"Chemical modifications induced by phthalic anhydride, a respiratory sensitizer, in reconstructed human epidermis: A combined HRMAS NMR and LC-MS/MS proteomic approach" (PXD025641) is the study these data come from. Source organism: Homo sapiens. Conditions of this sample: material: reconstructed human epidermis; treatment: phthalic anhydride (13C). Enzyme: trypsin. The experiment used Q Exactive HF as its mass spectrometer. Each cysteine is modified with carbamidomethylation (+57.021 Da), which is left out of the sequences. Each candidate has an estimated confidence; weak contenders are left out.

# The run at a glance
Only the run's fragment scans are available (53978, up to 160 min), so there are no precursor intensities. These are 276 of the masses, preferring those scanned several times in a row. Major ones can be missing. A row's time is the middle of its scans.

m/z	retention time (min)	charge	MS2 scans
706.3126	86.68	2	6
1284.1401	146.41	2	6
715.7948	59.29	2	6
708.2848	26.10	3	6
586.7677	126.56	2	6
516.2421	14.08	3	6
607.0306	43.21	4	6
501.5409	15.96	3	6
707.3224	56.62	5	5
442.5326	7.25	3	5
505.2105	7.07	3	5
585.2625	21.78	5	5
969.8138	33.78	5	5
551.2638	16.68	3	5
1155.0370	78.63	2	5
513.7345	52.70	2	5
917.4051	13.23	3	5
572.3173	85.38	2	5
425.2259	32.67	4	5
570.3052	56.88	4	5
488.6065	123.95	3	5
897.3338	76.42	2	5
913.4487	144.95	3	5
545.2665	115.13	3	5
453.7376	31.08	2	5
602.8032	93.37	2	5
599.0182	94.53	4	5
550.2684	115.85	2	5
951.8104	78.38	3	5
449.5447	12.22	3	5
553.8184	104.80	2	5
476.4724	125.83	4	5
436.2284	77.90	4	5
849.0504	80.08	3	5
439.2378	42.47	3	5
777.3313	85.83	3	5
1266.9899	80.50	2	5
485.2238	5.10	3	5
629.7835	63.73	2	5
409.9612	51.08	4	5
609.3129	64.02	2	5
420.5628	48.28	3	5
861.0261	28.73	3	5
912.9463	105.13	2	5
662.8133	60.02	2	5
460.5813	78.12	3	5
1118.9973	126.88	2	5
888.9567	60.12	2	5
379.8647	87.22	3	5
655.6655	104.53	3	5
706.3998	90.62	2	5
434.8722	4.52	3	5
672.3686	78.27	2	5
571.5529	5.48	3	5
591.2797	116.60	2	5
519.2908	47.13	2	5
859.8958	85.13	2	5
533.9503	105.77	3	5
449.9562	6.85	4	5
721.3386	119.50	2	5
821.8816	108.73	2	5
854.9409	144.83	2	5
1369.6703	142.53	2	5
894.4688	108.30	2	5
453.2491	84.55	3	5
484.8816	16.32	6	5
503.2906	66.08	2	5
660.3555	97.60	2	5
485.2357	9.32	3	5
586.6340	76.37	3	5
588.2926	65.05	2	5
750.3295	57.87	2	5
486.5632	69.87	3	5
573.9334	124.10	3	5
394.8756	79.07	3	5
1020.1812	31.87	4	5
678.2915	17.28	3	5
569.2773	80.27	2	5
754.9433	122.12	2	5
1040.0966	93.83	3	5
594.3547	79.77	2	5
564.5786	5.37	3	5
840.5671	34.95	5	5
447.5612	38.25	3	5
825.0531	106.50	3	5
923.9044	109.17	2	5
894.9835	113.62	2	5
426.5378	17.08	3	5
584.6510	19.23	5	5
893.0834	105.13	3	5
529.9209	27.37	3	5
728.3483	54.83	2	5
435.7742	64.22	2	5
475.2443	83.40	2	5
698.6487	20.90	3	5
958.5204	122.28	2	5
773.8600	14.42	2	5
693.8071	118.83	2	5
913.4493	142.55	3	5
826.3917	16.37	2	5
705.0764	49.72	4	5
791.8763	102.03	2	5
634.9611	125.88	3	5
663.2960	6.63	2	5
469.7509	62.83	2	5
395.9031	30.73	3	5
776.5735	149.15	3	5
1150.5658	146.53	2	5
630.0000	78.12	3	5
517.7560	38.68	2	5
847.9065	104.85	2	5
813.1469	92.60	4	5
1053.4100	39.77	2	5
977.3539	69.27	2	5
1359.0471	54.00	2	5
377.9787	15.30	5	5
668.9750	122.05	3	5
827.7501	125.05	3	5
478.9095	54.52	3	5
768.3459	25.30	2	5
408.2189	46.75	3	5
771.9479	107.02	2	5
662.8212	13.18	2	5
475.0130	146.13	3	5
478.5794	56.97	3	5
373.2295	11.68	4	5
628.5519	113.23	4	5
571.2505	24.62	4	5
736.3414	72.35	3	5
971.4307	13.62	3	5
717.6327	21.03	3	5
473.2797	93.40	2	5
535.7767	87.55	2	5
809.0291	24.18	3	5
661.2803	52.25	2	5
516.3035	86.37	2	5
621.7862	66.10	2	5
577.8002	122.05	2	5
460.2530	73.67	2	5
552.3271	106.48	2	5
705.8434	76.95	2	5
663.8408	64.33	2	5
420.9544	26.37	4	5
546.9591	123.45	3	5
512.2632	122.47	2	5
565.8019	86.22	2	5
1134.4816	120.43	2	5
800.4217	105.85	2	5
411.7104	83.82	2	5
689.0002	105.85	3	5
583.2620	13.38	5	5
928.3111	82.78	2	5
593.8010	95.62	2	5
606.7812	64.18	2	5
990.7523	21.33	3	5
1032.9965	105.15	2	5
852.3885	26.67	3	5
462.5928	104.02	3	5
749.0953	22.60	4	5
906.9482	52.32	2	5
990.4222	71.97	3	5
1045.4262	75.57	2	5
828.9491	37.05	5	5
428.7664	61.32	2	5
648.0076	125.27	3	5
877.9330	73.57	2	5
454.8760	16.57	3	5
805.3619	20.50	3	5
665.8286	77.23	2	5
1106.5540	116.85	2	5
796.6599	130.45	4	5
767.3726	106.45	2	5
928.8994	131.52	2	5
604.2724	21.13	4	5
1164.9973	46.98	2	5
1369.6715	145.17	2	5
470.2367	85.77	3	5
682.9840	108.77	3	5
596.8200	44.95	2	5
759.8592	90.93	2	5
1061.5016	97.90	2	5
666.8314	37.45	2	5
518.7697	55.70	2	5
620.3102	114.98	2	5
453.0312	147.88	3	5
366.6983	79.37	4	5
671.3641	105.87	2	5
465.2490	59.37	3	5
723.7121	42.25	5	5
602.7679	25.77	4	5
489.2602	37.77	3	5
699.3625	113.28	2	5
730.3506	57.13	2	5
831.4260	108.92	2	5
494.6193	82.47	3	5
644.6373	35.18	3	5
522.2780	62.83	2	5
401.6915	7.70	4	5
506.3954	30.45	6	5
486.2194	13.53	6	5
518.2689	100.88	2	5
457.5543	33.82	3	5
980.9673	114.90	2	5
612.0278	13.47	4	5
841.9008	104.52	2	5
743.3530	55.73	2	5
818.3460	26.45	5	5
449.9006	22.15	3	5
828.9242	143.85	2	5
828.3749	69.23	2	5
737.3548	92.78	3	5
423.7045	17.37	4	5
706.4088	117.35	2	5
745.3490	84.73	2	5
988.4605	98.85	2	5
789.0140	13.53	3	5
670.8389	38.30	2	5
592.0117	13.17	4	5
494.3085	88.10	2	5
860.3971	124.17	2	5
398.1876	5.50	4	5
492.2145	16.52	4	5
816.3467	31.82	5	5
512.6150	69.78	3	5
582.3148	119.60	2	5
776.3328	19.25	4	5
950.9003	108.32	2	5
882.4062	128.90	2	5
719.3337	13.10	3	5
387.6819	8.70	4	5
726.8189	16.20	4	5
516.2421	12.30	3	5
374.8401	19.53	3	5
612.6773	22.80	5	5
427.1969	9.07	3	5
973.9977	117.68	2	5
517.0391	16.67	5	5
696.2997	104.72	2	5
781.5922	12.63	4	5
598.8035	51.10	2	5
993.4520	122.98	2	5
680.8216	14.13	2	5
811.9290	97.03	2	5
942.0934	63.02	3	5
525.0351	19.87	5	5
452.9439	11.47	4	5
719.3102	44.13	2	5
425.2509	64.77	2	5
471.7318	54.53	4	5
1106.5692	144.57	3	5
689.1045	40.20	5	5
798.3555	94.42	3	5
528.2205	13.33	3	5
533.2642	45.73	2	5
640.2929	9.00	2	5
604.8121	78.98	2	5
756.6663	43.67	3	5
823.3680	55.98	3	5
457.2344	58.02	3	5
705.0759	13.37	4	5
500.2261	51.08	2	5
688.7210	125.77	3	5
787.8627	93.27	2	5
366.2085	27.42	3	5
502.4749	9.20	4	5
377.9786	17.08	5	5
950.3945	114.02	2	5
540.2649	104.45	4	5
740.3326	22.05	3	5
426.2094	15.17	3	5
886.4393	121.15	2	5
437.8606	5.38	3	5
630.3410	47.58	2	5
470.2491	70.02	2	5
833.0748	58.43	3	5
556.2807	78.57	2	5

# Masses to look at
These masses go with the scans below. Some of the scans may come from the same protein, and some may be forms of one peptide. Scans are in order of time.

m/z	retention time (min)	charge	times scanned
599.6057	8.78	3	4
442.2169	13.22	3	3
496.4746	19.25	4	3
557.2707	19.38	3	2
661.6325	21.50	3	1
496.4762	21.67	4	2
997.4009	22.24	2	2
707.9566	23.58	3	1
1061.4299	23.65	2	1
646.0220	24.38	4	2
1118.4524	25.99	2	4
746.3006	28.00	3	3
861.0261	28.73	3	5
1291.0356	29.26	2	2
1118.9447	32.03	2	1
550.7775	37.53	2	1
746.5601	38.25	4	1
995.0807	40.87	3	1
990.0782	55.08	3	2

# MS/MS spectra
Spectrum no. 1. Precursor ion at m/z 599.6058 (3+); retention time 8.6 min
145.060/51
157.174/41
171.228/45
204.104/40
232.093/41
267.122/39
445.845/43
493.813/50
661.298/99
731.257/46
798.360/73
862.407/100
Peak labels: none made
Candidates: unassigned

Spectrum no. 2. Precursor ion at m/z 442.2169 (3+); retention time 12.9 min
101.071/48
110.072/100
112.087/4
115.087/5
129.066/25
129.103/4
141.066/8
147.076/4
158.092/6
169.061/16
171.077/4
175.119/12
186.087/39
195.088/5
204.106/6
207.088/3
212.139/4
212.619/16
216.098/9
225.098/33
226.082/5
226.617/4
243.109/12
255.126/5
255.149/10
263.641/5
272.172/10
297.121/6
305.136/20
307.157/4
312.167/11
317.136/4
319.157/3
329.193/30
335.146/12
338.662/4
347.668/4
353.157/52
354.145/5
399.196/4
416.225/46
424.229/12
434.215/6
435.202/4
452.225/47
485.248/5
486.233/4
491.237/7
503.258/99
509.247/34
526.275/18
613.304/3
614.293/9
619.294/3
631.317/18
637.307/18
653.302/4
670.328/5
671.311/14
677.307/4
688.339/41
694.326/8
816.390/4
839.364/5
Peak labels:
175.119	y1 +R
272.172	y2 +P
329.193	y3 +G
416.225	y4 +S
503.258	y5 +S
631.317	y6 +Q
688.339	y7 +G
816.390	y8 +Q
225.098	b2 +HS
353.157	b3 +Q
452.225	b4 +V
226.617	b4²⁺
509.247	b5 +G
255.126	b5²⁺
637.307	b6 +Q
319.157	b6²⁺
694.326	b7 +G
347.668	b7²⁺
158.092	y1-NH3
312.167	y3-NH3
399.196	y4-NH3
485.248	y5-H2O
486.233	y5-NH3
613.304	y6-H2O
614.293	y6-NH3
307.157	y6-H2O²⁺
670.328	y7-H2O
671.311	y7-NH3
207.088	b2-H2O
335.146	b3-H2O
434.215	b4-H2O
435.202	b4-NH3
491.237	b5-H2O
619.294	b6-H2O
677.307	b7-NH3
338.662	b7-H2O²⁺
424.229	a4
186.087	GQ internal
216.098	SQ internal
243.109	GQG internal
101.071	Q immonium
110.072	H immonium
112.087	R-NH3 immonium
Candidates: {"HSQVGQGQSSGPR": "99%"}

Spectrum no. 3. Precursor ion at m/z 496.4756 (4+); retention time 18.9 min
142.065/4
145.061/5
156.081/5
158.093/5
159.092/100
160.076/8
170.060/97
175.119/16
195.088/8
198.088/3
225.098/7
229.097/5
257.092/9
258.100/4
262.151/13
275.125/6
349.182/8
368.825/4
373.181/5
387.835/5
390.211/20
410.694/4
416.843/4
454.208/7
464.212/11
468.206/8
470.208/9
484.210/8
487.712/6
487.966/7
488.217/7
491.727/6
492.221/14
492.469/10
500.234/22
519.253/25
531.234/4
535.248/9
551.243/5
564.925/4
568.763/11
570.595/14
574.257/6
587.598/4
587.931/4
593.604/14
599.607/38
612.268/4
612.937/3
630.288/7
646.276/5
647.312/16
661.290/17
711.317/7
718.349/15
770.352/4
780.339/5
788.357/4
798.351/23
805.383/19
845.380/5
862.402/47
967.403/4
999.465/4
Peak labels:
175.119	y1 +R
262.151	y2 +S
390.211	y3 +Q
519.253	y4 +E
647.312	y5 +Q
718.349	y6 +A
805.383	y7 +S
862.402	y8 +G
999.465	y9 +H
500.234	y9²⁺
568.763	y10²⁺ +H
570.595	y16³⁺
599.607	y17³⁺ +S
158.093	y1-NH3
373.181	y3-NH3
630.288	y5-NH3
788.357	y7-NH3
845.380	y8-NH3
967.403	b9-NH3
484.210	b9-NH3²⁺
492.221	precursor-NH3⁴⁺
145.061	SG internal
195.088	HG internal
275.125	HH internal
159.092	W immonium
492.469	precursor-NH3⁴⁺ isotope
Candidates: {"WSGSASRN[+0.9840]HHGSAQEQSR": "65%", "WSGSASR[+0.9840]NHHGSAQEQSR": "25%"}

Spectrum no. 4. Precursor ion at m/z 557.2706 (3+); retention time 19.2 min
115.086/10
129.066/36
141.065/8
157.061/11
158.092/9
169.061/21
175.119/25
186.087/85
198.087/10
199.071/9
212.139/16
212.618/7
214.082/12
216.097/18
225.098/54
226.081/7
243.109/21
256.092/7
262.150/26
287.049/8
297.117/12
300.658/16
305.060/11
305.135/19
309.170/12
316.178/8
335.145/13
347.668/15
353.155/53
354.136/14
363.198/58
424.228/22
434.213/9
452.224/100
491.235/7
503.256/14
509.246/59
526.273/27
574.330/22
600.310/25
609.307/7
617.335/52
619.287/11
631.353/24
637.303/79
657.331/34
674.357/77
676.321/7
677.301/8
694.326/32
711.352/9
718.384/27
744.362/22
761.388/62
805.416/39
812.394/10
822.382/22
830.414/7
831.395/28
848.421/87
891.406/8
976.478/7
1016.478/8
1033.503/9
Against scan 2, the neutral mass is about 345.16 Da heavier. Recurring here: that scan's b2, b3, b4, b5, b6, b7, b7²⁺ and y1. Moved by the same mass: that scan's y2 to 617.335 (y5 here), y3 to 674.357 (y6 here), y4 to 761.388 (y7 here), y5 to 848.421 (y8 here), y6 to 976.478 (y9 here).
Peak labels:
175.119	y1 +R
262.150	y2 +S
363.198	y3 +T
617.335	y5 +PR[+0.9840]
309.170	y5²⁺
674.357	y6 +G
761.388	y7 +S
848.421	y8 +S
976.478	y9 +Q
1033.503	y10 +G
225.098	b2 +HS
353.155	b3 +Q
452.224	b4 +V
509.246	b5 +G
637.303	b6 +Q
694.326	b7 +G
347.668	b7²⁺
822.382	b8 +Q
158.092	y1-NH3
503.256	y4-NH3
600.310	y5-NH3
300.658	y5-NH3²⁺
657.331	y6-NH3
744.362	y7-NH3
830.414	y8-H2O
831.395	y8-NH3
1016.478	y10-NH3
335.145	b3-H2O
434.213	b4-H2O
491.235	b5-H2O
619.287	b6-H2O
676.321	b7-H2O
677.301	b7-NH3
891.406	b9-H2O
424.228	a4
609.307	a6
186.087	GQ internal
198.087	SQ-H2O internal
216.097	SQ internal
243.109	GQG internal
Candidates: {"HSQVGQGQSSGPR[+0.9840]TSR": "90%"}

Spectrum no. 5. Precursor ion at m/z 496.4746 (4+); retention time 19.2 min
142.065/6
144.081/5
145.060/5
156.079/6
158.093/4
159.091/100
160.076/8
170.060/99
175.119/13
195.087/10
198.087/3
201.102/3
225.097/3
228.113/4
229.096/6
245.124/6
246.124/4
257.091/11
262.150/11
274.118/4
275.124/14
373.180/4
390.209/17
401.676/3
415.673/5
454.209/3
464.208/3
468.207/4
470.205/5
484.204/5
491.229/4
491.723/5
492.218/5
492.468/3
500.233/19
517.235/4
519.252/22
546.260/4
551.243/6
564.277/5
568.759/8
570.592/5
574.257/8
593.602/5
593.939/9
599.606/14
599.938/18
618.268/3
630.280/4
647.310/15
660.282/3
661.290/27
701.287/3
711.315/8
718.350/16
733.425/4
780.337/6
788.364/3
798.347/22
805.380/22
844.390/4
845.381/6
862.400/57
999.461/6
Peak labels:
175.119	y1 +R
262.150	y2 +S
390.209	y3 +Q
519.252	y4 +E
647.310	y5 +Q
718.350	y6 +A
805.380	y7 +S
862.400	y8 +G
999.461	y9 +H
500.233	y9²⁺
568.759	y10²⁺ +H
570.592	y16³⁺
599.606	y17³⁺ +S
274.118	b2 +WS
158.093	y1-NH3
245.124	y2-NH3
373.180	y3-NH3
630.280	y5-NH3
844.390	y8-H2O
845.381	y8-NH3
491.229	y9-H2O²⁺
491.723	y9-NH3²⁺
415.673	b8-NH3²⁺
484.204	b9-NH3²⁺
660.282	b13-NH3²⁺
246.124	a2
492.218	precursor-NH3⁴⁺
145.060	SG internal
195.087	HG internal
275.124	HH internal
159.091	W immonium
492.468	precursor-NH3⁴⁺ isotope
599.938	y17³⁺ isotope
Candidates: {"WSGSASRN[+0.9840]HHGSAQEQSR": "50%", "WSGSASR[+0.9840]NHHGSAQEQSR": "25%", "WSGSASRNHHGSAQEQSR isolated at M+1": "15%"}

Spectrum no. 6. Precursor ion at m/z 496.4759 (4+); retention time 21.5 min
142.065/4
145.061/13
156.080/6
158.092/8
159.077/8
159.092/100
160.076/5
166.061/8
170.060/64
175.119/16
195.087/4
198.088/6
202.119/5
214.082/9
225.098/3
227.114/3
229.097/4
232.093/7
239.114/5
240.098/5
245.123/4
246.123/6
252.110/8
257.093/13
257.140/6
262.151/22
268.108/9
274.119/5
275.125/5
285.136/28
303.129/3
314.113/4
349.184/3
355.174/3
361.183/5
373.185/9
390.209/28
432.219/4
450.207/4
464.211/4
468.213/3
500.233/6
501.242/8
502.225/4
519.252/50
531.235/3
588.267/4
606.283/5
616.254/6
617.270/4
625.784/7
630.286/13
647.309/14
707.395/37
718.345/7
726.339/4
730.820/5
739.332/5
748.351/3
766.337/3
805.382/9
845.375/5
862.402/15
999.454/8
Peak labels:
175.119	y1 +R
262.151	y2 +S
390.209	y3 +Q
519.252	y4 +E
647.309	y5 +Q
718.345	y6 +A
805.382	y7 +S
862.402	y8 +G
999.454	y9 +H
500.233	y9²⁺
625.784	y11²⁺ +NH
274.119	b2 +WS
158.092	y1-NH3
245.123	y2-NH3
373.185	y3-NH3
501.242	y4-H2O
502.225	y4-NH3
630.286	y5-NH3
845.375	y8-NH3
617.270	y11-NH3²⁺
739.332	y13-NH3²⁺
246.123	a2
145.061	SG internal
159.077	SA internal
195.087	HG internal
214.082	SGS-H2O internal
232.093	SGS internal
252.110	NH internal
275.125	HH internal
303.129	SGSA internal
159.092	W immonium
Candidates: {"WSGSASR[+0.9840]NHHGSAQEQSR": "65%", "WSGSASRN[+0.9840]HHGSAQEQSR": "15%", "WSGSASRNHHGSAQEQSR isolated at M+1": "10%"}

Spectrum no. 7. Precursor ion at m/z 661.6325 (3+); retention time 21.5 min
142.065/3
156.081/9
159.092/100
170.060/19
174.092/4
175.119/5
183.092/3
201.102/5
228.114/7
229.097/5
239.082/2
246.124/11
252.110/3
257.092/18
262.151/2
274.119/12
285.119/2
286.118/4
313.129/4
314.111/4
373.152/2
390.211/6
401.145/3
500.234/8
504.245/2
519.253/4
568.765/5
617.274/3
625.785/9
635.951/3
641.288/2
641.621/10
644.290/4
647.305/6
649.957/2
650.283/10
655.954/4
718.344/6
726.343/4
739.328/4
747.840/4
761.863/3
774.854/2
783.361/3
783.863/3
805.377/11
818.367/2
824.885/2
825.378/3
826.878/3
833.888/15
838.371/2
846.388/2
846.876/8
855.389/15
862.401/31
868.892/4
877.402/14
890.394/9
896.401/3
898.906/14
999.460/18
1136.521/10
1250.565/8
Peak labels:
175.119	y1 +R
262.151	y2 +S
390.211	y3 +Q
519.253	y4 +E
647.305	y5 +Q
718.344	y6 +A
805.377	y7 +S
862.401	y8 +G
999.460	y9 +H
500.234	y9²⁺
1136.521	y10 +H
568.765	y10²⁺
1250.565	y11 +N
625.785	y11²⁺
747.840	y13²⁺ +SR[+0.9840]
783.361	y14²⁺ +A
826.878	y15²⁺ +S
855.389	y16²⁺ +G
898.906	y17²⁺ +S
274.119	b2 +WS
617.274	y11-NH3²⁺
739.328	y13-NH3²⁺
774.854	y14-NH3²⁺
818.367	y15-NH3²⁺
846.388	y16-H2O²⁺
846.876	y16-NH3²⁺
890.394	y17-NH3²⁺
313.129	b3-H2O
246.124	a2
655.954	precursor-NH3³⁺
252.110	NH internal
159.092	W immonium
783.863	y14²⁺ isotope
Candidates: {"WSGSASR[+0.9840]NHHGSAQEQSR": "90%"}

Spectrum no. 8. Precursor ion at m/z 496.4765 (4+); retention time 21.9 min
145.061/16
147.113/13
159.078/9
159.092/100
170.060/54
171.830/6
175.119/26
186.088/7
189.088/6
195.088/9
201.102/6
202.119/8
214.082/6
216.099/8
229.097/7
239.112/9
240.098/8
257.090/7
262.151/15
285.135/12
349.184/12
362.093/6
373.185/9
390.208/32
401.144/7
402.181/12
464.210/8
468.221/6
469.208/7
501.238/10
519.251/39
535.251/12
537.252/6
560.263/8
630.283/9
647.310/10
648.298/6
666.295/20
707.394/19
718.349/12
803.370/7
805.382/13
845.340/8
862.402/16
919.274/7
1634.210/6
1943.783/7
The same neutral mass as scan 7, at another charge and at about the same time. A modification may sit on another residue here, which would move the fragments between the two sites. Recurring here: scan 7's y1, y2, y3, y4, y5, y6, y7 and y8.
Peak labels:
175.119	y1 +R
262.151	y2 +S
390.208	y3 +Q
519.251	y4 +E
647.310	y5 +Q
718.349	y6 +A
805.382	y7 +S
862.402	y8 +G
373.185	y3-NH3
501.238	y4-H2O
630.283	y5-NH3
145.061	SG internal
159.078	SA internal
195.088	HG internal
216.099	QS internal
159.092	W immonium
Candidates: {"WSGSASRN[+0.9840]HHGSAQEQSR": "80%", "WSGSASRNHHGSAQEQSR isolated at M+1": "5%"}

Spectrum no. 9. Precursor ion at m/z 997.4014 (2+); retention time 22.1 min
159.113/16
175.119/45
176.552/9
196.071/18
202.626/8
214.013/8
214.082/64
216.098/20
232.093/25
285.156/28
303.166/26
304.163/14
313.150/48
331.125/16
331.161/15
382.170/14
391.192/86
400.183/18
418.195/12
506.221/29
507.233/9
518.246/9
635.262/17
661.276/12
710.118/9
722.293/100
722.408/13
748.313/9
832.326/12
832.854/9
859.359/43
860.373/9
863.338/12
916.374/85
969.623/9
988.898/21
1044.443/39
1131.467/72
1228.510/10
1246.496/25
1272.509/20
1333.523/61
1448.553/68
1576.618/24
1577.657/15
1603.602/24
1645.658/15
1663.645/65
Peak labels:
175.119	y1 +R
304.163	y2 +E
391.192	y3 +S
506.221	y4 +D
635.262	y5 +E
722.293	y6 +S
859.359	y7 +H
916.374	y8 +G
1044.443	y9 +Q
1131.467	y10 +S
1246.496	y11 +D
1333.523	y12 +S
1448.553	y13 +D
1576.618	y14 +Q
1663.645	y15 +S
832.326	y15²⁺
232.093	b3 +GSS
331.161	b4 +V
418.195	b5 +S
661.276	b7 +QD
748.313	b8 +S
863.338	b9 +D
1272.509	b13
1603.602	b16 +SED
214.082	b3-H2O
313.150	b4-H2O
400.183	b5-H2O
303.166	a4
988.898	precursor-NH3²⁺
216.098	SQ internal
331.125	SQD internal
Candidates: {"GSSVSQDSDSQGHSEDSER": "99%"}

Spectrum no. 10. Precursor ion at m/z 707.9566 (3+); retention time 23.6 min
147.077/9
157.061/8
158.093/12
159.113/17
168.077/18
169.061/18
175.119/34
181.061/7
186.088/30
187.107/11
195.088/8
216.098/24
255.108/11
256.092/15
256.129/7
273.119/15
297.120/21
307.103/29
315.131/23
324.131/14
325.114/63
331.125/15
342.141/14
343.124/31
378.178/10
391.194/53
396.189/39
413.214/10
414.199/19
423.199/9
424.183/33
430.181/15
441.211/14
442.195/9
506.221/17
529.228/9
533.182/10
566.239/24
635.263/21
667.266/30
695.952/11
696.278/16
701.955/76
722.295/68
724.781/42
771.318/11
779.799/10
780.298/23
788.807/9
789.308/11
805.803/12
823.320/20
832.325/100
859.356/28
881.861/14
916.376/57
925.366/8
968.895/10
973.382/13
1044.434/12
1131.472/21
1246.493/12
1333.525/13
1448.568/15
Compared with scan 9, this peptide measures about 128.06 Da heavier. Recurring here: that scan's y6, y7, y8, y9, y10, y11, y12 and y15²⁺.
Peak labels:
175.119	y1 +R
391.194	y3 +SE
506.221	y4 +D
635.263	y5 +E
722.295	y6 +S
859.356	y7 +H
430.181	y7²⁺
916.376	y8 +G
1044.434	y9 +Q
1131.472	y10 +S
566.239	y10²⁺
1246.493	y11 +D
1333.525	y12 +S
667.266	y12²⁺
724.781	y13²⁺ +D
788.807	y14²⁺ +Q
832.325	y15²⁺ +S
881.861	y16²⁺ +V
968.895	y18²⁺ +SS
186.088	b2 +QG
273.119	b3 +S
779.799	y14-H2O²⁺
780.298	y14-NH3²⁺
823.320	y15-H2O²⁺
168.077	b2-H2O
169.061	b2-NH3
255.108	b3-H2O
256.092	b3-NH3
342.141	b4-H2O
343.124	b4-NH3
441.211	b5-H2O
442.195	b5-NH3
529.228	b6-NH3
973.382	b10-H2O
158.093	a2
701.955	precursor-H2O³⁺
159.113	SV-CO internal
187.107	SV internal
195.088	GH internal
216.098	SQ internal
331.125	SQD internal
789.308	y14²⁺ isotope
Candidates: {"QGSSVSQDSDSQGHSEDSER": "99%"}

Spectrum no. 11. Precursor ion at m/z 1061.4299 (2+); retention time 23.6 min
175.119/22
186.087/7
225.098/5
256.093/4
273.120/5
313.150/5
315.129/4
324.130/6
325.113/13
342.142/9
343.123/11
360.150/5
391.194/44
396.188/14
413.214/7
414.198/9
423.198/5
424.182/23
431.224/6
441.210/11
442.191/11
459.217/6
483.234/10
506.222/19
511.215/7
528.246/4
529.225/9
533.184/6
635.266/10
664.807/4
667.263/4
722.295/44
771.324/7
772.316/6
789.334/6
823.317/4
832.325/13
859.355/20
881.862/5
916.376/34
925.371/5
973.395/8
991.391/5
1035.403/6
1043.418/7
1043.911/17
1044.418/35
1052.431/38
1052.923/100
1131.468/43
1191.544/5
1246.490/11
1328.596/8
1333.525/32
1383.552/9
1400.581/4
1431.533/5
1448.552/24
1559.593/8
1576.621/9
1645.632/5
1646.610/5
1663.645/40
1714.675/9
Same neutral mass as scan 10, in a different charge state and at about the same time. Shared peaks include scan 10's y7, y8, y10, y11, y12, y12²⁺, y15²⁺ and y16²⁺.
Peak labels:
175.119	y1 +R
391.194	y3 +SE
506.222	y4 +D
635.266	y5 +E
722.295	y6 +S
859.355	y7 +H
916.376	y8 +G
1131.468	y10 +SQ
1246.490	y11 +D
1333.525	y12 +S
667.263	y12²⁺
1448.552	y13 +D
1576.621	y14 +Q
1663.645	y15 +S
832.325	y15²⁺
881.862	y16²⁺ +V
925.371	y17²⁺ +S
186.087	b2 +QG
273.120	b3 +S
360.150	b4 +S
459.217	b5 +V
789.334	b8 +SQD
991.391	b10 +SD
1400.581	b14
1431.533	y13-NH3
1559.593	y14-NH3
1645.632	y15-H2O
1646.610	y15-NH3
823.317	y15-H2O²⁺
256.093	b3-NH3
342.142	b4-H2O
343.123	b4-NH3
441.210	b5-H2O
442.191	b5-NH3
528.246	b6-H2O
529.225	b6-NH3
771.324	b8-H2O
772.316	b8-NH3
973.395	b10-H2O
1383.552	b14-NH3
431.224	a5
1052.431	precursor-H2O²⁺
1052.923	precursor-NH3²⁺
225.098	HS internal
Candidates: {"QGSSVSQDSDSQGHSEDSER": "99%"}

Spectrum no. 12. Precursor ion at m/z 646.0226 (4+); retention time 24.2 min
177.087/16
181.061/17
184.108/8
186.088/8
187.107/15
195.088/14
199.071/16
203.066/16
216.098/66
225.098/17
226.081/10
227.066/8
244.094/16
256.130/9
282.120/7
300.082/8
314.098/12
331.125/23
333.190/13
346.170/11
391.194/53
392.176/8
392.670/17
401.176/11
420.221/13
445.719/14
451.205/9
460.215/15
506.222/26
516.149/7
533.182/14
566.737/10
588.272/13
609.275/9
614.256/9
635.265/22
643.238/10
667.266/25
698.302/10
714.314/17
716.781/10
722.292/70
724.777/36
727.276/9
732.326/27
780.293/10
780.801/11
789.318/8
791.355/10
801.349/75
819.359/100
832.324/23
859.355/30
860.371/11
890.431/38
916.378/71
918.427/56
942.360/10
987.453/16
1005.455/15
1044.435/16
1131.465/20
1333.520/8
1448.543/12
Compared with scan 10, the neutral mass is about 459.21 Da heavier. Shared peaks include scan 10's y7, y8, y9, y10, y12, y12²⁺, y13²⁺ and y15²⁺. Moved by the same mass: that scan's b3 to 732.326 (b7 here).
Peak labels:
391.194	y3 +SER
506.222	y4 +D
635.265	y5 +E
722.292	y6 +S
859.355	y7 +H
916.378	y8 +G
1044.435	y9 +Q
1131.465	y10 +S
1333.520	y12 +SD
667.266	y12²⁺
1448.543	y13 +D
724.777	y13²⁺
832.324	y15²⁺ +SQ
460.215	b4
588.272	b5 +Q
732.326	b7 +GS
819.359	b8 +S
918.427	b9 +V
1005.455	b10 +S
780.293	y14-NH3²⁺
714.314	b7-H2O
801.349	b8-H2O
401.176	b8-H2O²⁺
451.205	b9-NH3²⁺
987.453	b10-H2O
890.431	a9
186.088	QG internal
187.107	SV internal
195.088	GH internal
203.066	DS internal
216.098	SQ internal
225.098	HS internal
244.094	N[+0.9840]Q internal
282.120	GHS internal
331.125	SQD internal
780.801	y14-NH3²⁺ isotope
Candidates: {"TSRN[+0.9840]QGSSVSQDSDSQGHSEDSER": "85%"}

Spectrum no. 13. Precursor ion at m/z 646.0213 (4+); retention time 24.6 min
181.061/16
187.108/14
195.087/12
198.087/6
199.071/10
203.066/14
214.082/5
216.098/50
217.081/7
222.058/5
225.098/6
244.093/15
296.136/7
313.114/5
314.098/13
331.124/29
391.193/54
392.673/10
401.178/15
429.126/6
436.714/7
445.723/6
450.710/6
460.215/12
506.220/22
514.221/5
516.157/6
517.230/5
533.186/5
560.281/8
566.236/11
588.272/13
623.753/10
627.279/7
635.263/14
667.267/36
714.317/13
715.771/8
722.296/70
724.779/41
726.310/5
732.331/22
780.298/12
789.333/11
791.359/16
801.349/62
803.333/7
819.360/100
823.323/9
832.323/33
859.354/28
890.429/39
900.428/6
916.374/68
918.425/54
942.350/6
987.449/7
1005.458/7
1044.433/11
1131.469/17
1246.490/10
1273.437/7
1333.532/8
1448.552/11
Same precursor as scan 12 and at about the same time. Recurring here: that scan's y8, y9, y10, y12, y12²⁺, y13, y13²⁺ and y15²⁺.
Peak labels:
391.193	y3 +SER
506.220	y4 +D
635.263	y5 +E
722.296	y6 +S
859.354	y7 +H
916.374	y8 +G
1044.433	y9 +Q
1131.469	y10 +S
566.236	y10²⁺
1246.490	y11 +D
623.753	y11²⁺
1333.532	y12 +S
667.267	y12²⁺
1448.552	y13 +D
724.779	y13²⁺
832.323	y15²⁺ +SQ
460.215	b4
588.272	b5 +Q
732.331	b7 +GS
819.360	b8 +S
918.425	b9 +V
1005.458	b10 +S
715.771	y13-H2O²⁺
780.298	y14-NH3²⁺
823.323	y15-H2O²⁺
627.279	b6-H2O
714.317	b7-H2O
801.349	b8-H2O
401.178	b8-H2O²⁺
450.710	b9-H2O²⁺
987.449	b10-H2O
560.281	a5
791.359	a8
890.429	a9
187.108	SV internal
195.087	GH internal
198.087	SQ-H2O internal
199.071	SE-H2O internal
203.066	DS internal
216.098	SQ internal
217.081	SE internal
225.098	HS internal
244.093	N[+0.9840]Q internal
313.114	SQD-H2O internal
331.124	SQD internal
Candidates: {"TSRN[+0.9840]QGSSVSQDSDSQGHSEDSER": "95%"}

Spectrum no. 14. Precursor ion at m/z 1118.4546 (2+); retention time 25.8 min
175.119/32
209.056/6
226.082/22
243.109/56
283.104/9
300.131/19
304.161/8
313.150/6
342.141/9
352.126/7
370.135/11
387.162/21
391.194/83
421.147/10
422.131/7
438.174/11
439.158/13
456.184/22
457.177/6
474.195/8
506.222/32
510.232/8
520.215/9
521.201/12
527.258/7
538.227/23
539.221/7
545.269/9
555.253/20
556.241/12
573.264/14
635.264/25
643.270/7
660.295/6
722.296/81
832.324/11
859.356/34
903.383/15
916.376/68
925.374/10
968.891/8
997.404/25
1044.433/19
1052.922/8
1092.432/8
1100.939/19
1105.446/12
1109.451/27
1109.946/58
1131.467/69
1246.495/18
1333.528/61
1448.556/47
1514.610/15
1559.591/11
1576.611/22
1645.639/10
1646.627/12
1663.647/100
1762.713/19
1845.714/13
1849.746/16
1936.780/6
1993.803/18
Relative to scan 10, this peptide measures about 114.05 Da heavier. Shared peaks include that scan's y7, y8, y9, y10, y11, y12, y15²⁺ and y18²⁺. Shifted by that mass: scan 10's b2 to 300.131 (b3 here), b3 to 387.162 (b4 here).
Peak labels:
175.119	y1 +R
304.161	y2 +E
391.194	y3 +S
506.222	y4 +D
635.264	y5 +E
722.296	y6 +S
859.356	y7 +H
916.376	y8 +G
1044.433	y9 +Q
1131.467	y10 +S
1246.495	y11 +D
1333.528	y12 +S
1448.556	y13 +D
1576.611	y14 +Q
1663.647	y15 +S
832.324	y15²⁺
1762.713	y16 +V
1849.746	y17 +S
925.374	y17²⁺
1936.780	y18 +S
968.891	y18²⁺
1993.803	y19 +G
997.404	y19²⁺
243.109	b2 +NQ
300.131	b3 +G
387.162	b4 +S
474.195	b5 +S
573.264	b6 +V
660.295	b7 +S
903.383	b9 +QD
1105.446	b11 +SD
1514.610	b15
1845.714	b18 +SED
1559.591	y14-NH3
1645.639	y15-H2O
1646.627	y15-NH3
1052.922	y20-NH3²⁺
226.082	b2-NH3
283.104	b3-NH3
370.135	b4-NH3
456.184	b5-H2O
555.253	b6-H2O
556.241	b6-NH3
643.270	b7-NH3
545.269	a6
1109.451	precursor-H2O²⁺
1109.946	precursor-NH3²⁺
Candidates: {"NQGSSVSQDSDSQGHSEDSER": "99%"}

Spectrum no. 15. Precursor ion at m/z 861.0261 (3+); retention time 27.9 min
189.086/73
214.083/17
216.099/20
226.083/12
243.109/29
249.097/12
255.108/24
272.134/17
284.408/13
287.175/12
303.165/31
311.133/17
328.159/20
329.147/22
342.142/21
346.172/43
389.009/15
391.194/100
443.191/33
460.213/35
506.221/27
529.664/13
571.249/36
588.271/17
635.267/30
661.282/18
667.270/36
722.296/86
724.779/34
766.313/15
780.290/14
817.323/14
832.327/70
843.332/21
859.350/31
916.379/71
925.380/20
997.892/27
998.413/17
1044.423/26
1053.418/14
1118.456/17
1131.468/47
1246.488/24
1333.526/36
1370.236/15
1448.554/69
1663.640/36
The same neutral mass as scan 13, at another charge, but 3 min later. A modification may sit on another residue here, which would move the fragments between the two sites. Shared peaks include scan 13's y9, y10, y11, y12, y12²⁺, y13, y13²⁺ and y15²⁺.
Peak labels:
391.194	y3 +SER
506.221	y4 +D
635.267	y5 +E
722.296	y6 +S
859.350	y7 +H
916.379	y8 +G
1044.423	y9 +Q
1131.468	y10 +S
1246.488	y11 +D
1333.526	y12 +S
667.270	y12²⁺
1448.554	y13 +D
724.779	y13²⁺
1663.640	y15 +SQ
832.327	y15²⁺
925.380	y17²⁺ +SV
1118.456	y21²⁺
189.086	b2 +TS
346.172	b3 +R[+0.9840]
460.213	b4 +N
588.271	b5 +Q
780.290	y14-NH3²⁺
328.159	b3-H2O
329.147	b3-NH3
443.191	b4-NH3
571.249	b5-NH3
216.099	SQ internal
243.109	NQ internal
272.134	R[+0.9840]N internal
Candidates: {"TSR[+0.9840]NQGSSVSQDSDSQGHSEDSER": "90%"}

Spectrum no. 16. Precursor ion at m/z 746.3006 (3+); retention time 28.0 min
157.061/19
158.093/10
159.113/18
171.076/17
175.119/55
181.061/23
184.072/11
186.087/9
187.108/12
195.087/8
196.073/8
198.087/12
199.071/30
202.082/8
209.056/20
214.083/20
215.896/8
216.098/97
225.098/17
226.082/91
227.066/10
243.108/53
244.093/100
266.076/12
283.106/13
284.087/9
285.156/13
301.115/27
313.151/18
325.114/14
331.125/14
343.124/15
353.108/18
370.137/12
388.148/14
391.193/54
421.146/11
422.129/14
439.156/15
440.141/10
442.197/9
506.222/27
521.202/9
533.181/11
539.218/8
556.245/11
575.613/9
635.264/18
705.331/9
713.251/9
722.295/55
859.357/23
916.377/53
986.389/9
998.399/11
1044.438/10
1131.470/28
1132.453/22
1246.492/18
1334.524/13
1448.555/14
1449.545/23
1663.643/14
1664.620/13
Relative to scan 14, the neutral mass is about 0.99 Da heavier. Recurring here: scan 14's y6, y7, y8, y9, y10, y11, y13 and y15. Moved by the same mass: that scan's b2 to 244.093, b3 to 301.115, b4 to 388.148.
Peak labels:
175.119	y1 +R
391.193	y3 +SE
506.222	y4 +D
635.264	y5 +E
722.295	y6 +S
859.357	y7 +H
916.377	y8 +G
1044.438	y9 +Q
1131.470	y10 +S
1246.492	y11 +D
1448.555	y13 +DS
1663.643	y15 +SQ
244.093	b2 +N[+0.9840]Q
301.115	b3 +G
388.148	b4 +S
158.093	y1-NH3
226.082	b2-H2O
227.066	b2-NH3
283.106	b3-H2O
284.087	b3-NH3
370.137	b4-H2O
216.098	a2
159.113	SV-CO internal
186.087	QG internal
187.108	SV internal
195.087	GH internal
225.098	HS internal
331.125	SQD internal
Candidates: {"N[+0.9840]QGSSVSQDSDSQGHSEDSER": "75%", "NQ[+0.9840]GSSVSQDSDSQGHSEDSER": "15%"}

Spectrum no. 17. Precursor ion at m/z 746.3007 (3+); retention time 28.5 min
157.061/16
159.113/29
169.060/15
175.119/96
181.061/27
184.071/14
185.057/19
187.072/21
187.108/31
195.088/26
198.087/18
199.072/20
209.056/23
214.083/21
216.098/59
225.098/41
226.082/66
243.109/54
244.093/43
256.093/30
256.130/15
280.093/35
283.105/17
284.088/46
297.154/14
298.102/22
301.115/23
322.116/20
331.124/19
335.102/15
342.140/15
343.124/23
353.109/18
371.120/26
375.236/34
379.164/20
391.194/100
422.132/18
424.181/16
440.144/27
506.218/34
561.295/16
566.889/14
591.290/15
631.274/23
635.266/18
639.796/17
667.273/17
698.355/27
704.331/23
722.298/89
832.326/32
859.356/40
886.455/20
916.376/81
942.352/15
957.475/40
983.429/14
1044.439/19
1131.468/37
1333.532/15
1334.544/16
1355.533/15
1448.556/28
Peak labels:
175.119	y1 +R
391.194	y3 +SE
506.218	y4 +D
635.266	y5 +E
722.298	y6 +S
859.356	y7 +H
916.376	y8 +G
1044.439	y9 +Q
1131.468	y10 +S
1333.532	y12 +SD
667.273	y12²⁺
1448.556	y13 +D
832.326	y15²⁺ +SQ
244.093	b2 +N[+0.9840]Q
301.115	b3 +G
226.082	b2-H2O
283.105	b3-H2O
284.088	b3-NH3
371.120	b4-NH3
216.098	a2
159.113	SV-CO internal
187.108	SV internal
195.088	GH internal
225.098	HS internal
331.124	SQD internal
1334.544	y12 isotope
Candidates: {"N[+0.9840]QGSSVSQDSDSQGHSEDSER": "30%", "NQ[+0.9840]GSSVSQDSDSQGHSEDSER": "15%", "NQGSSVSQDSDSQGHSEDSER isolated at M+1": "10%"}

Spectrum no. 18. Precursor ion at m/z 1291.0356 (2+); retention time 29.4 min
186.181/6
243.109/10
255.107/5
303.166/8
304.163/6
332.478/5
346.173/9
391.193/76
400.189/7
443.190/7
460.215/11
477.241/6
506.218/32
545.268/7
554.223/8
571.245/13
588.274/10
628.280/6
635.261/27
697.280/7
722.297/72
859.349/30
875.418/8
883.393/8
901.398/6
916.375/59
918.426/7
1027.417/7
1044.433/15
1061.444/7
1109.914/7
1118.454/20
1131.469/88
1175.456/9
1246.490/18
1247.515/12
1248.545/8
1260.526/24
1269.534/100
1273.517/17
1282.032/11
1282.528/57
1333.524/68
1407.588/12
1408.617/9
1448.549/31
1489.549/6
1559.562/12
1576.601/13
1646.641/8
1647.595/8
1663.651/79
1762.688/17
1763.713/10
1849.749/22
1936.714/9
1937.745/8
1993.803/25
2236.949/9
Same neutral mass as scan 15, at another charge. Shared peaks include scan 15's y8, y9, y10, y11, y12, y13, y15 and y21²⁺.
Peak labels:
304.163	y2 +ER
391.193	y3 +S
506.218	y4 +D
635.261	y5 +E
722.297	y6 +S
859.349	y7 +H
916.375	y8 +G
1044.433	y9 +Q
1131.469	y10 +S
1246.490	y11 +D
1333.524	y12 +S
1448.549	y13 +D
1576.601	y14 +Q
1663.651	y15 +S
1762.688	y16 +V
1849.749	y17 +S
1993.803	y19 +GS
1061.444	y20²⁺ +Q
1118.454	y21²⁺ +N
346.173	b3 +TSR[+0.9840]
460.215	b4 +N
588.274	b5 +Q
918.426	b9
1248.545	b12 +SQD
1027.417	y9-NH3
1559.562	y14-NH3
443.190	b4-NH3
571.245	b5-NH3
901.398	b9-NH3
1282.032	precursor-H2O²⁺
1282.528	precursor-NH3²⁺
243.109	NQ internal
Candidates: {"TSR[+0.9840]NQGSSVSQDSDSQGHSEDSER": "90%"}

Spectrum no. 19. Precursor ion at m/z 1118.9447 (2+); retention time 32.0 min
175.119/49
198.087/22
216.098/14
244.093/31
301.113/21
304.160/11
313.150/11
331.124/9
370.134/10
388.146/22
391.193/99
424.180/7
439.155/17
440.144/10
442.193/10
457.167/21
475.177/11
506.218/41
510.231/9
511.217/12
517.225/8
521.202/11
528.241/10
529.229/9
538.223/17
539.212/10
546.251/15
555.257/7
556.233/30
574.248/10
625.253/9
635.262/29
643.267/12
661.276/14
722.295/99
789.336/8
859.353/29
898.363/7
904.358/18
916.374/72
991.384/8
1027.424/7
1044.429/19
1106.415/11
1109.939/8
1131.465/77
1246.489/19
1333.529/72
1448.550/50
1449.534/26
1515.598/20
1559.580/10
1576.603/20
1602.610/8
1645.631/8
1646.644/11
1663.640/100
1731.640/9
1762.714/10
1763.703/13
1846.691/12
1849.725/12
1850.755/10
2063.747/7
Against scan 14, the neutral mass is about 0.98 Da heavier. The peaks in common include scan 14's y10, y11, y12, y13, y14, y15, y16 and y17. Moved by the same mass: that scan's b2 to 244.093, b3 to 301.113, b4 to 388.146, b5 to 475.177, b6 to 574.248.
Peak labels:
175.119	y1 +R
304.160	y2 +E
391.193	y3 +S
506.218	y4 +D
635.262	y5 +E
722.295	y6 +S
859.353	y7 +H
916.374	y8 +G
1044.429	y9 +Q
1131.465	y10 +S
1246.489	y11 +D
1333.529	y12 +S
1448.550	y13 +D
1576.603	y14 +Q
1663.640	y15 +S
1762.714	y16 +V
1849.725	y17 +S
244.093	b2 +N[+0.9840]Q
301.113	b3 +G
388.146	b4 +S
475.177	b5 +S
574.248	b6 +V
661.276	b7 +S
789.336	b8 +Q
904.358	b9 +D
991.384	b10 +S
1106.415	b11 +D
1515.598	b15
1602.610	b16 +S
1846.691	b18 +ED
898.363	y8-H2O
1559.580	y14-NH3
1645.631	y15-H2O
370.134	b4-H2O
457.167	b5-H2O
556.233	b6-H2O
643.267	b7-H2O
216.098	a2
546.251	a6
1109.939	precursor-H2O²⁺
331.124	SQD internal
1646.644	y15-H2O isotope
1763.703	y16 isotope
Candidates: {"N[+0.9840]QGSSVSQDSDSQGHSEDSER": "95%"}

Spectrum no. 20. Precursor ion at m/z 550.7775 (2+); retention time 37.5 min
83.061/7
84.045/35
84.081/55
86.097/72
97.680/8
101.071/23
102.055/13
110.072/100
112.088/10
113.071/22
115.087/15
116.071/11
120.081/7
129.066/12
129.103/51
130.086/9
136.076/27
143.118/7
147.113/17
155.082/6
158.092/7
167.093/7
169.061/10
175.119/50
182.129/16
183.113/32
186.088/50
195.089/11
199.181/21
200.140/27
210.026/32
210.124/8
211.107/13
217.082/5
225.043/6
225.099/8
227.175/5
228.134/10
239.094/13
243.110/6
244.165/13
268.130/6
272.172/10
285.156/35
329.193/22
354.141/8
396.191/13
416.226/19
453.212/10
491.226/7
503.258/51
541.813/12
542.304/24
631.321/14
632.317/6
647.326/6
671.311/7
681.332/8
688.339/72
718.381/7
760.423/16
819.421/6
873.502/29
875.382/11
Relative to scan 2, the neutral mass is about 224.09 Da lighter. Recurring here: scan 2's y1, y2, y3, y4, y5, y6 and y7. Moved by the same mass: that scan's b4 to 228.134 (b2 here), b5 to 285.156 (b3 here).
Peak labels:
175.119	y1 +R
272.172	y2 +P
329.193	y3 +G
416.226	y4 +S
503.258	y5 +S
631.321	y6 +Q
688.339	y7 +G
228.134	b2 +QV
285.156	b3 +G
158.092	y1-NH3
671.311	y7-NH3
210.124	b2-H2O
211.107	b2-NH3
268.130	b3-NH3
396.191	b4-NH3
453.212	b5-NH3
101.071	a1
200.140	a2
243.110	GQG internal
84.045	Q-NH3 immonium
112.088	R-NH3 immonium
Candidates: {"QVGQGQSSGPR": "99%"}

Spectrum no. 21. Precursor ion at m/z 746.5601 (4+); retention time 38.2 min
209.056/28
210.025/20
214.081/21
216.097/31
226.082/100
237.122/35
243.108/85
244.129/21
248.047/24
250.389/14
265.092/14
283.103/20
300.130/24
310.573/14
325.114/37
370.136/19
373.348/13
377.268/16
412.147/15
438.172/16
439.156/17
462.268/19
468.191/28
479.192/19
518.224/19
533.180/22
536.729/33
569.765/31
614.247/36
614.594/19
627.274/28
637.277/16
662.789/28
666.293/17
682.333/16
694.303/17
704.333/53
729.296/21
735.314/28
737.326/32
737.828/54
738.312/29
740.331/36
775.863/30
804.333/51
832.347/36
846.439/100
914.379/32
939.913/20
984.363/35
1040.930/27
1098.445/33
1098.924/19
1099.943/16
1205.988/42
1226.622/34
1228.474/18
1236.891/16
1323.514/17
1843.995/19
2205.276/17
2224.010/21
Peak labels:
569.765	y10²⁺
627.274	y11²⁺ +D
735.314	y13²⁺ +SE
832.347	y15²⁺ +GH
1040.930	y19²⁺
1098.445	y20²⁺ +D
1205.988	y22²⁺ +SQ
804.333	y22³⁺
914.379	y26³⁺
243.108	b2 +NQ
300.130	b3 +G
226.082	b2-NH3
283.103	b3-NH3
370.136	b4-NH3
216.097	GSA internal
Candidates: {"NQGSSVSQDSDSQGHSEDSERW[+15.9949]SGSASR": "35%"}

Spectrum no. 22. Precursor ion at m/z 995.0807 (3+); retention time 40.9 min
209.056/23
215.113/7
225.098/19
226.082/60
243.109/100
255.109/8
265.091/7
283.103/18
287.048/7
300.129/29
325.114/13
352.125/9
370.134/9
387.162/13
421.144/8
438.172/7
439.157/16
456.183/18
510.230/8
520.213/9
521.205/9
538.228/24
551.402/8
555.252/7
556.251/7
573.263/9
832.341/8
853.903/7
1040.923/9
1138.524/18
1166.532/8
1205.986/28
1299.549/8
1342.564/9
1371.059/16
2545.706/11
Peak labels:
1138.524	y10
832.341	y15²⁺
1040.923	y19²⁺
1205.986	y22²⁺ +SQD
1342.564	y25²⁺ +SSV
1371.059	y26²⁺ +G
243.109	b2 +NQ
300.129	b3 +G
387.162	b4 +S
573.263	b6 +SV
225.098	b2-H2O
226.082	b2-NH3
283.103	b3-NH3
370.134	b4-NH3
456.183	b5-H2O
555.252	b6-H2O
215.113	a2
Candidates: {"NQGSSVSQDSDSQGHSEDSERW[+15.9949]SGSASR": "30%"}

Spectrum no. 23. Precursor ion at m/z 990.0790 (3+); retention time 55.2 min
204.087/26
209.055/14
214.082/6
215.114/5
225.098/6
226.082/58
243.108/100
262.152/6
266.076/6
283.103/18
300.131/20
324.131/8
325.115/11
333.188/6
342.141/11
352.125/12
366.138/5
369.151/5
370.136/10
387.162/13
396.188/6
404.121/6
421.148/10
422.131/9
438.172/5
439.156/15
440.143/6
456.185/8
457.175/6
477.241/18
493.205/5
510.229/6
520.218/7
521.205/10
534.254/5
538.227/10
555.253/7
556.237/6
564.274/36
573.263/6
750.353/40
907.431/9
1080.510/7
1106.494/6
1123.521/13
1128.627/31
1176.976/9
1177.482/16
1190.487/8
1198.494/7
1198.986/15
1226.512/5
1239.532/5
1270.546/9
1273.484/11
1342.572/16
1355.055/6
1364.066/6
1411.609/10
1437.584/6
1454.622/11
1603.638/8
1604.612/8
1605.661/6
Peak labels:
262.152	y2 +SR
333.188	y3 +A
477.241	y5 +GS
564.274	y6 +S
750.353	y7 +W
907.431	y8 +R[+0.9840]
1123.521	y10 +SE
1454.622	y13 +SED
1198.494	y22²⁺
243.108	b2 +NQ
300.131	b3 +G
387.162	b4 +S
573.263	b6 +SV
510.229	y9-NH3²⁺
1106.494	y10-NH3
1437.584	y13-NH3
1355.055	y26-NH3²⁺
225.098	b2-H2O
226.082	b2-NH3
283.103	b3-NH3
369.151	b4-H2O
370.136	b4-NH3
456.185	b5-H2O
555.253	b6-H2O
556.237	b6-NH3
215.114	a2
1198.986	y22²⁺ isotope
Candidates: {"NQGSSVSQDSDSQGHSEDSER[+0.9840]WSGSASR": "40%"}

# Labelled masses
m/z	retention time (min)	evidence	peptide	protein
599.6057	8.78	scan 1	unknown	-
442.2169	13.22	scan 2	HSQVGQGQSSGPR	FLG
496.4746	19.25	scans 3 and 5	WSGSASRN[+0.9840]HHGSAQEQSR (site uncertain)	FLG
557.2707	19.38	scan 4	HSQVGQGQSSGPR[+0.9840]TSR	FLG
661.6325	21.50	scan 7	WSGSASR[+0.9840]NHHGSAQEQSR	FLG
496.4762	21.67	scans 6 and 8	WSGSASRN[+0.9840]HHGSAQEQSR (uncertain)	FLG
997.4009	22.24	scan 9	GSSVSQDSDSQGHSEDSER	FLG
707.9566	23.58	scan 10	QGSSVSQDSDSQGHSEDSER	FLG
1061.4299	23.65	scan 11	QGSSVSQDSDSQGHSEDSER	FLG
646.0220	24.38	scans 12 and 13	TSRN[+0.9840]QGSSVSQDSDSQGHSEDSER	FLG
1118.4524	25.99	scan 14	NQGSSVSQDSDSQGHSEDSER	FLG
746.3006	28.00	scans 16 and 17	N[+0.9840]QGSSVSQDSDSQGHSEDSER (site uncertain)	FLG
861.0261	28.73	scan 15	TSR[+0.9840]NQGSSVSQDSDSQGHSEDSER	FLG
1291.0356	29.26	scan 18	TSR[+0.9840]NQGSSVSQDSDSQGHSEDSER	FLG
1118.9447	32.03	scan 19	N[+0.9840]QGSSVSQDSDSQGHSEDSER	FLG
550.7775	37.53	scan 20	QVGQGQSSGPR	FLG
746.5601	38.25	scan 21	NQGSSVSQDSDSQGHSEDSERW[+15.9949]SGSASR (only a guess)	FLG, if the peptide is right
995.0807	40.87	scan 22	NQGSSVSQDSDSQGHSEDSERW[+15.9949]SGSASR (only a guess)	FLG, if the peptide is right
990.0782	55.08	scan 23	NQGSSVSQDSDSQGHSEDSER[+0.9840]WSGSASR (only a guess)	FLG, if the peptide is right

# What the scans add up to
- Scans 2, 3, 4, 5, 6, 7, 8, 9, 10, 11, 12, 13, 14, 15, 16, 18, 19 and 20: 8 peptides of Filaggrin (FLG, P20930). These scans cover residues 600-654 of its 4061 residues. Scans 17, 21, 22 and 23 may belong here too.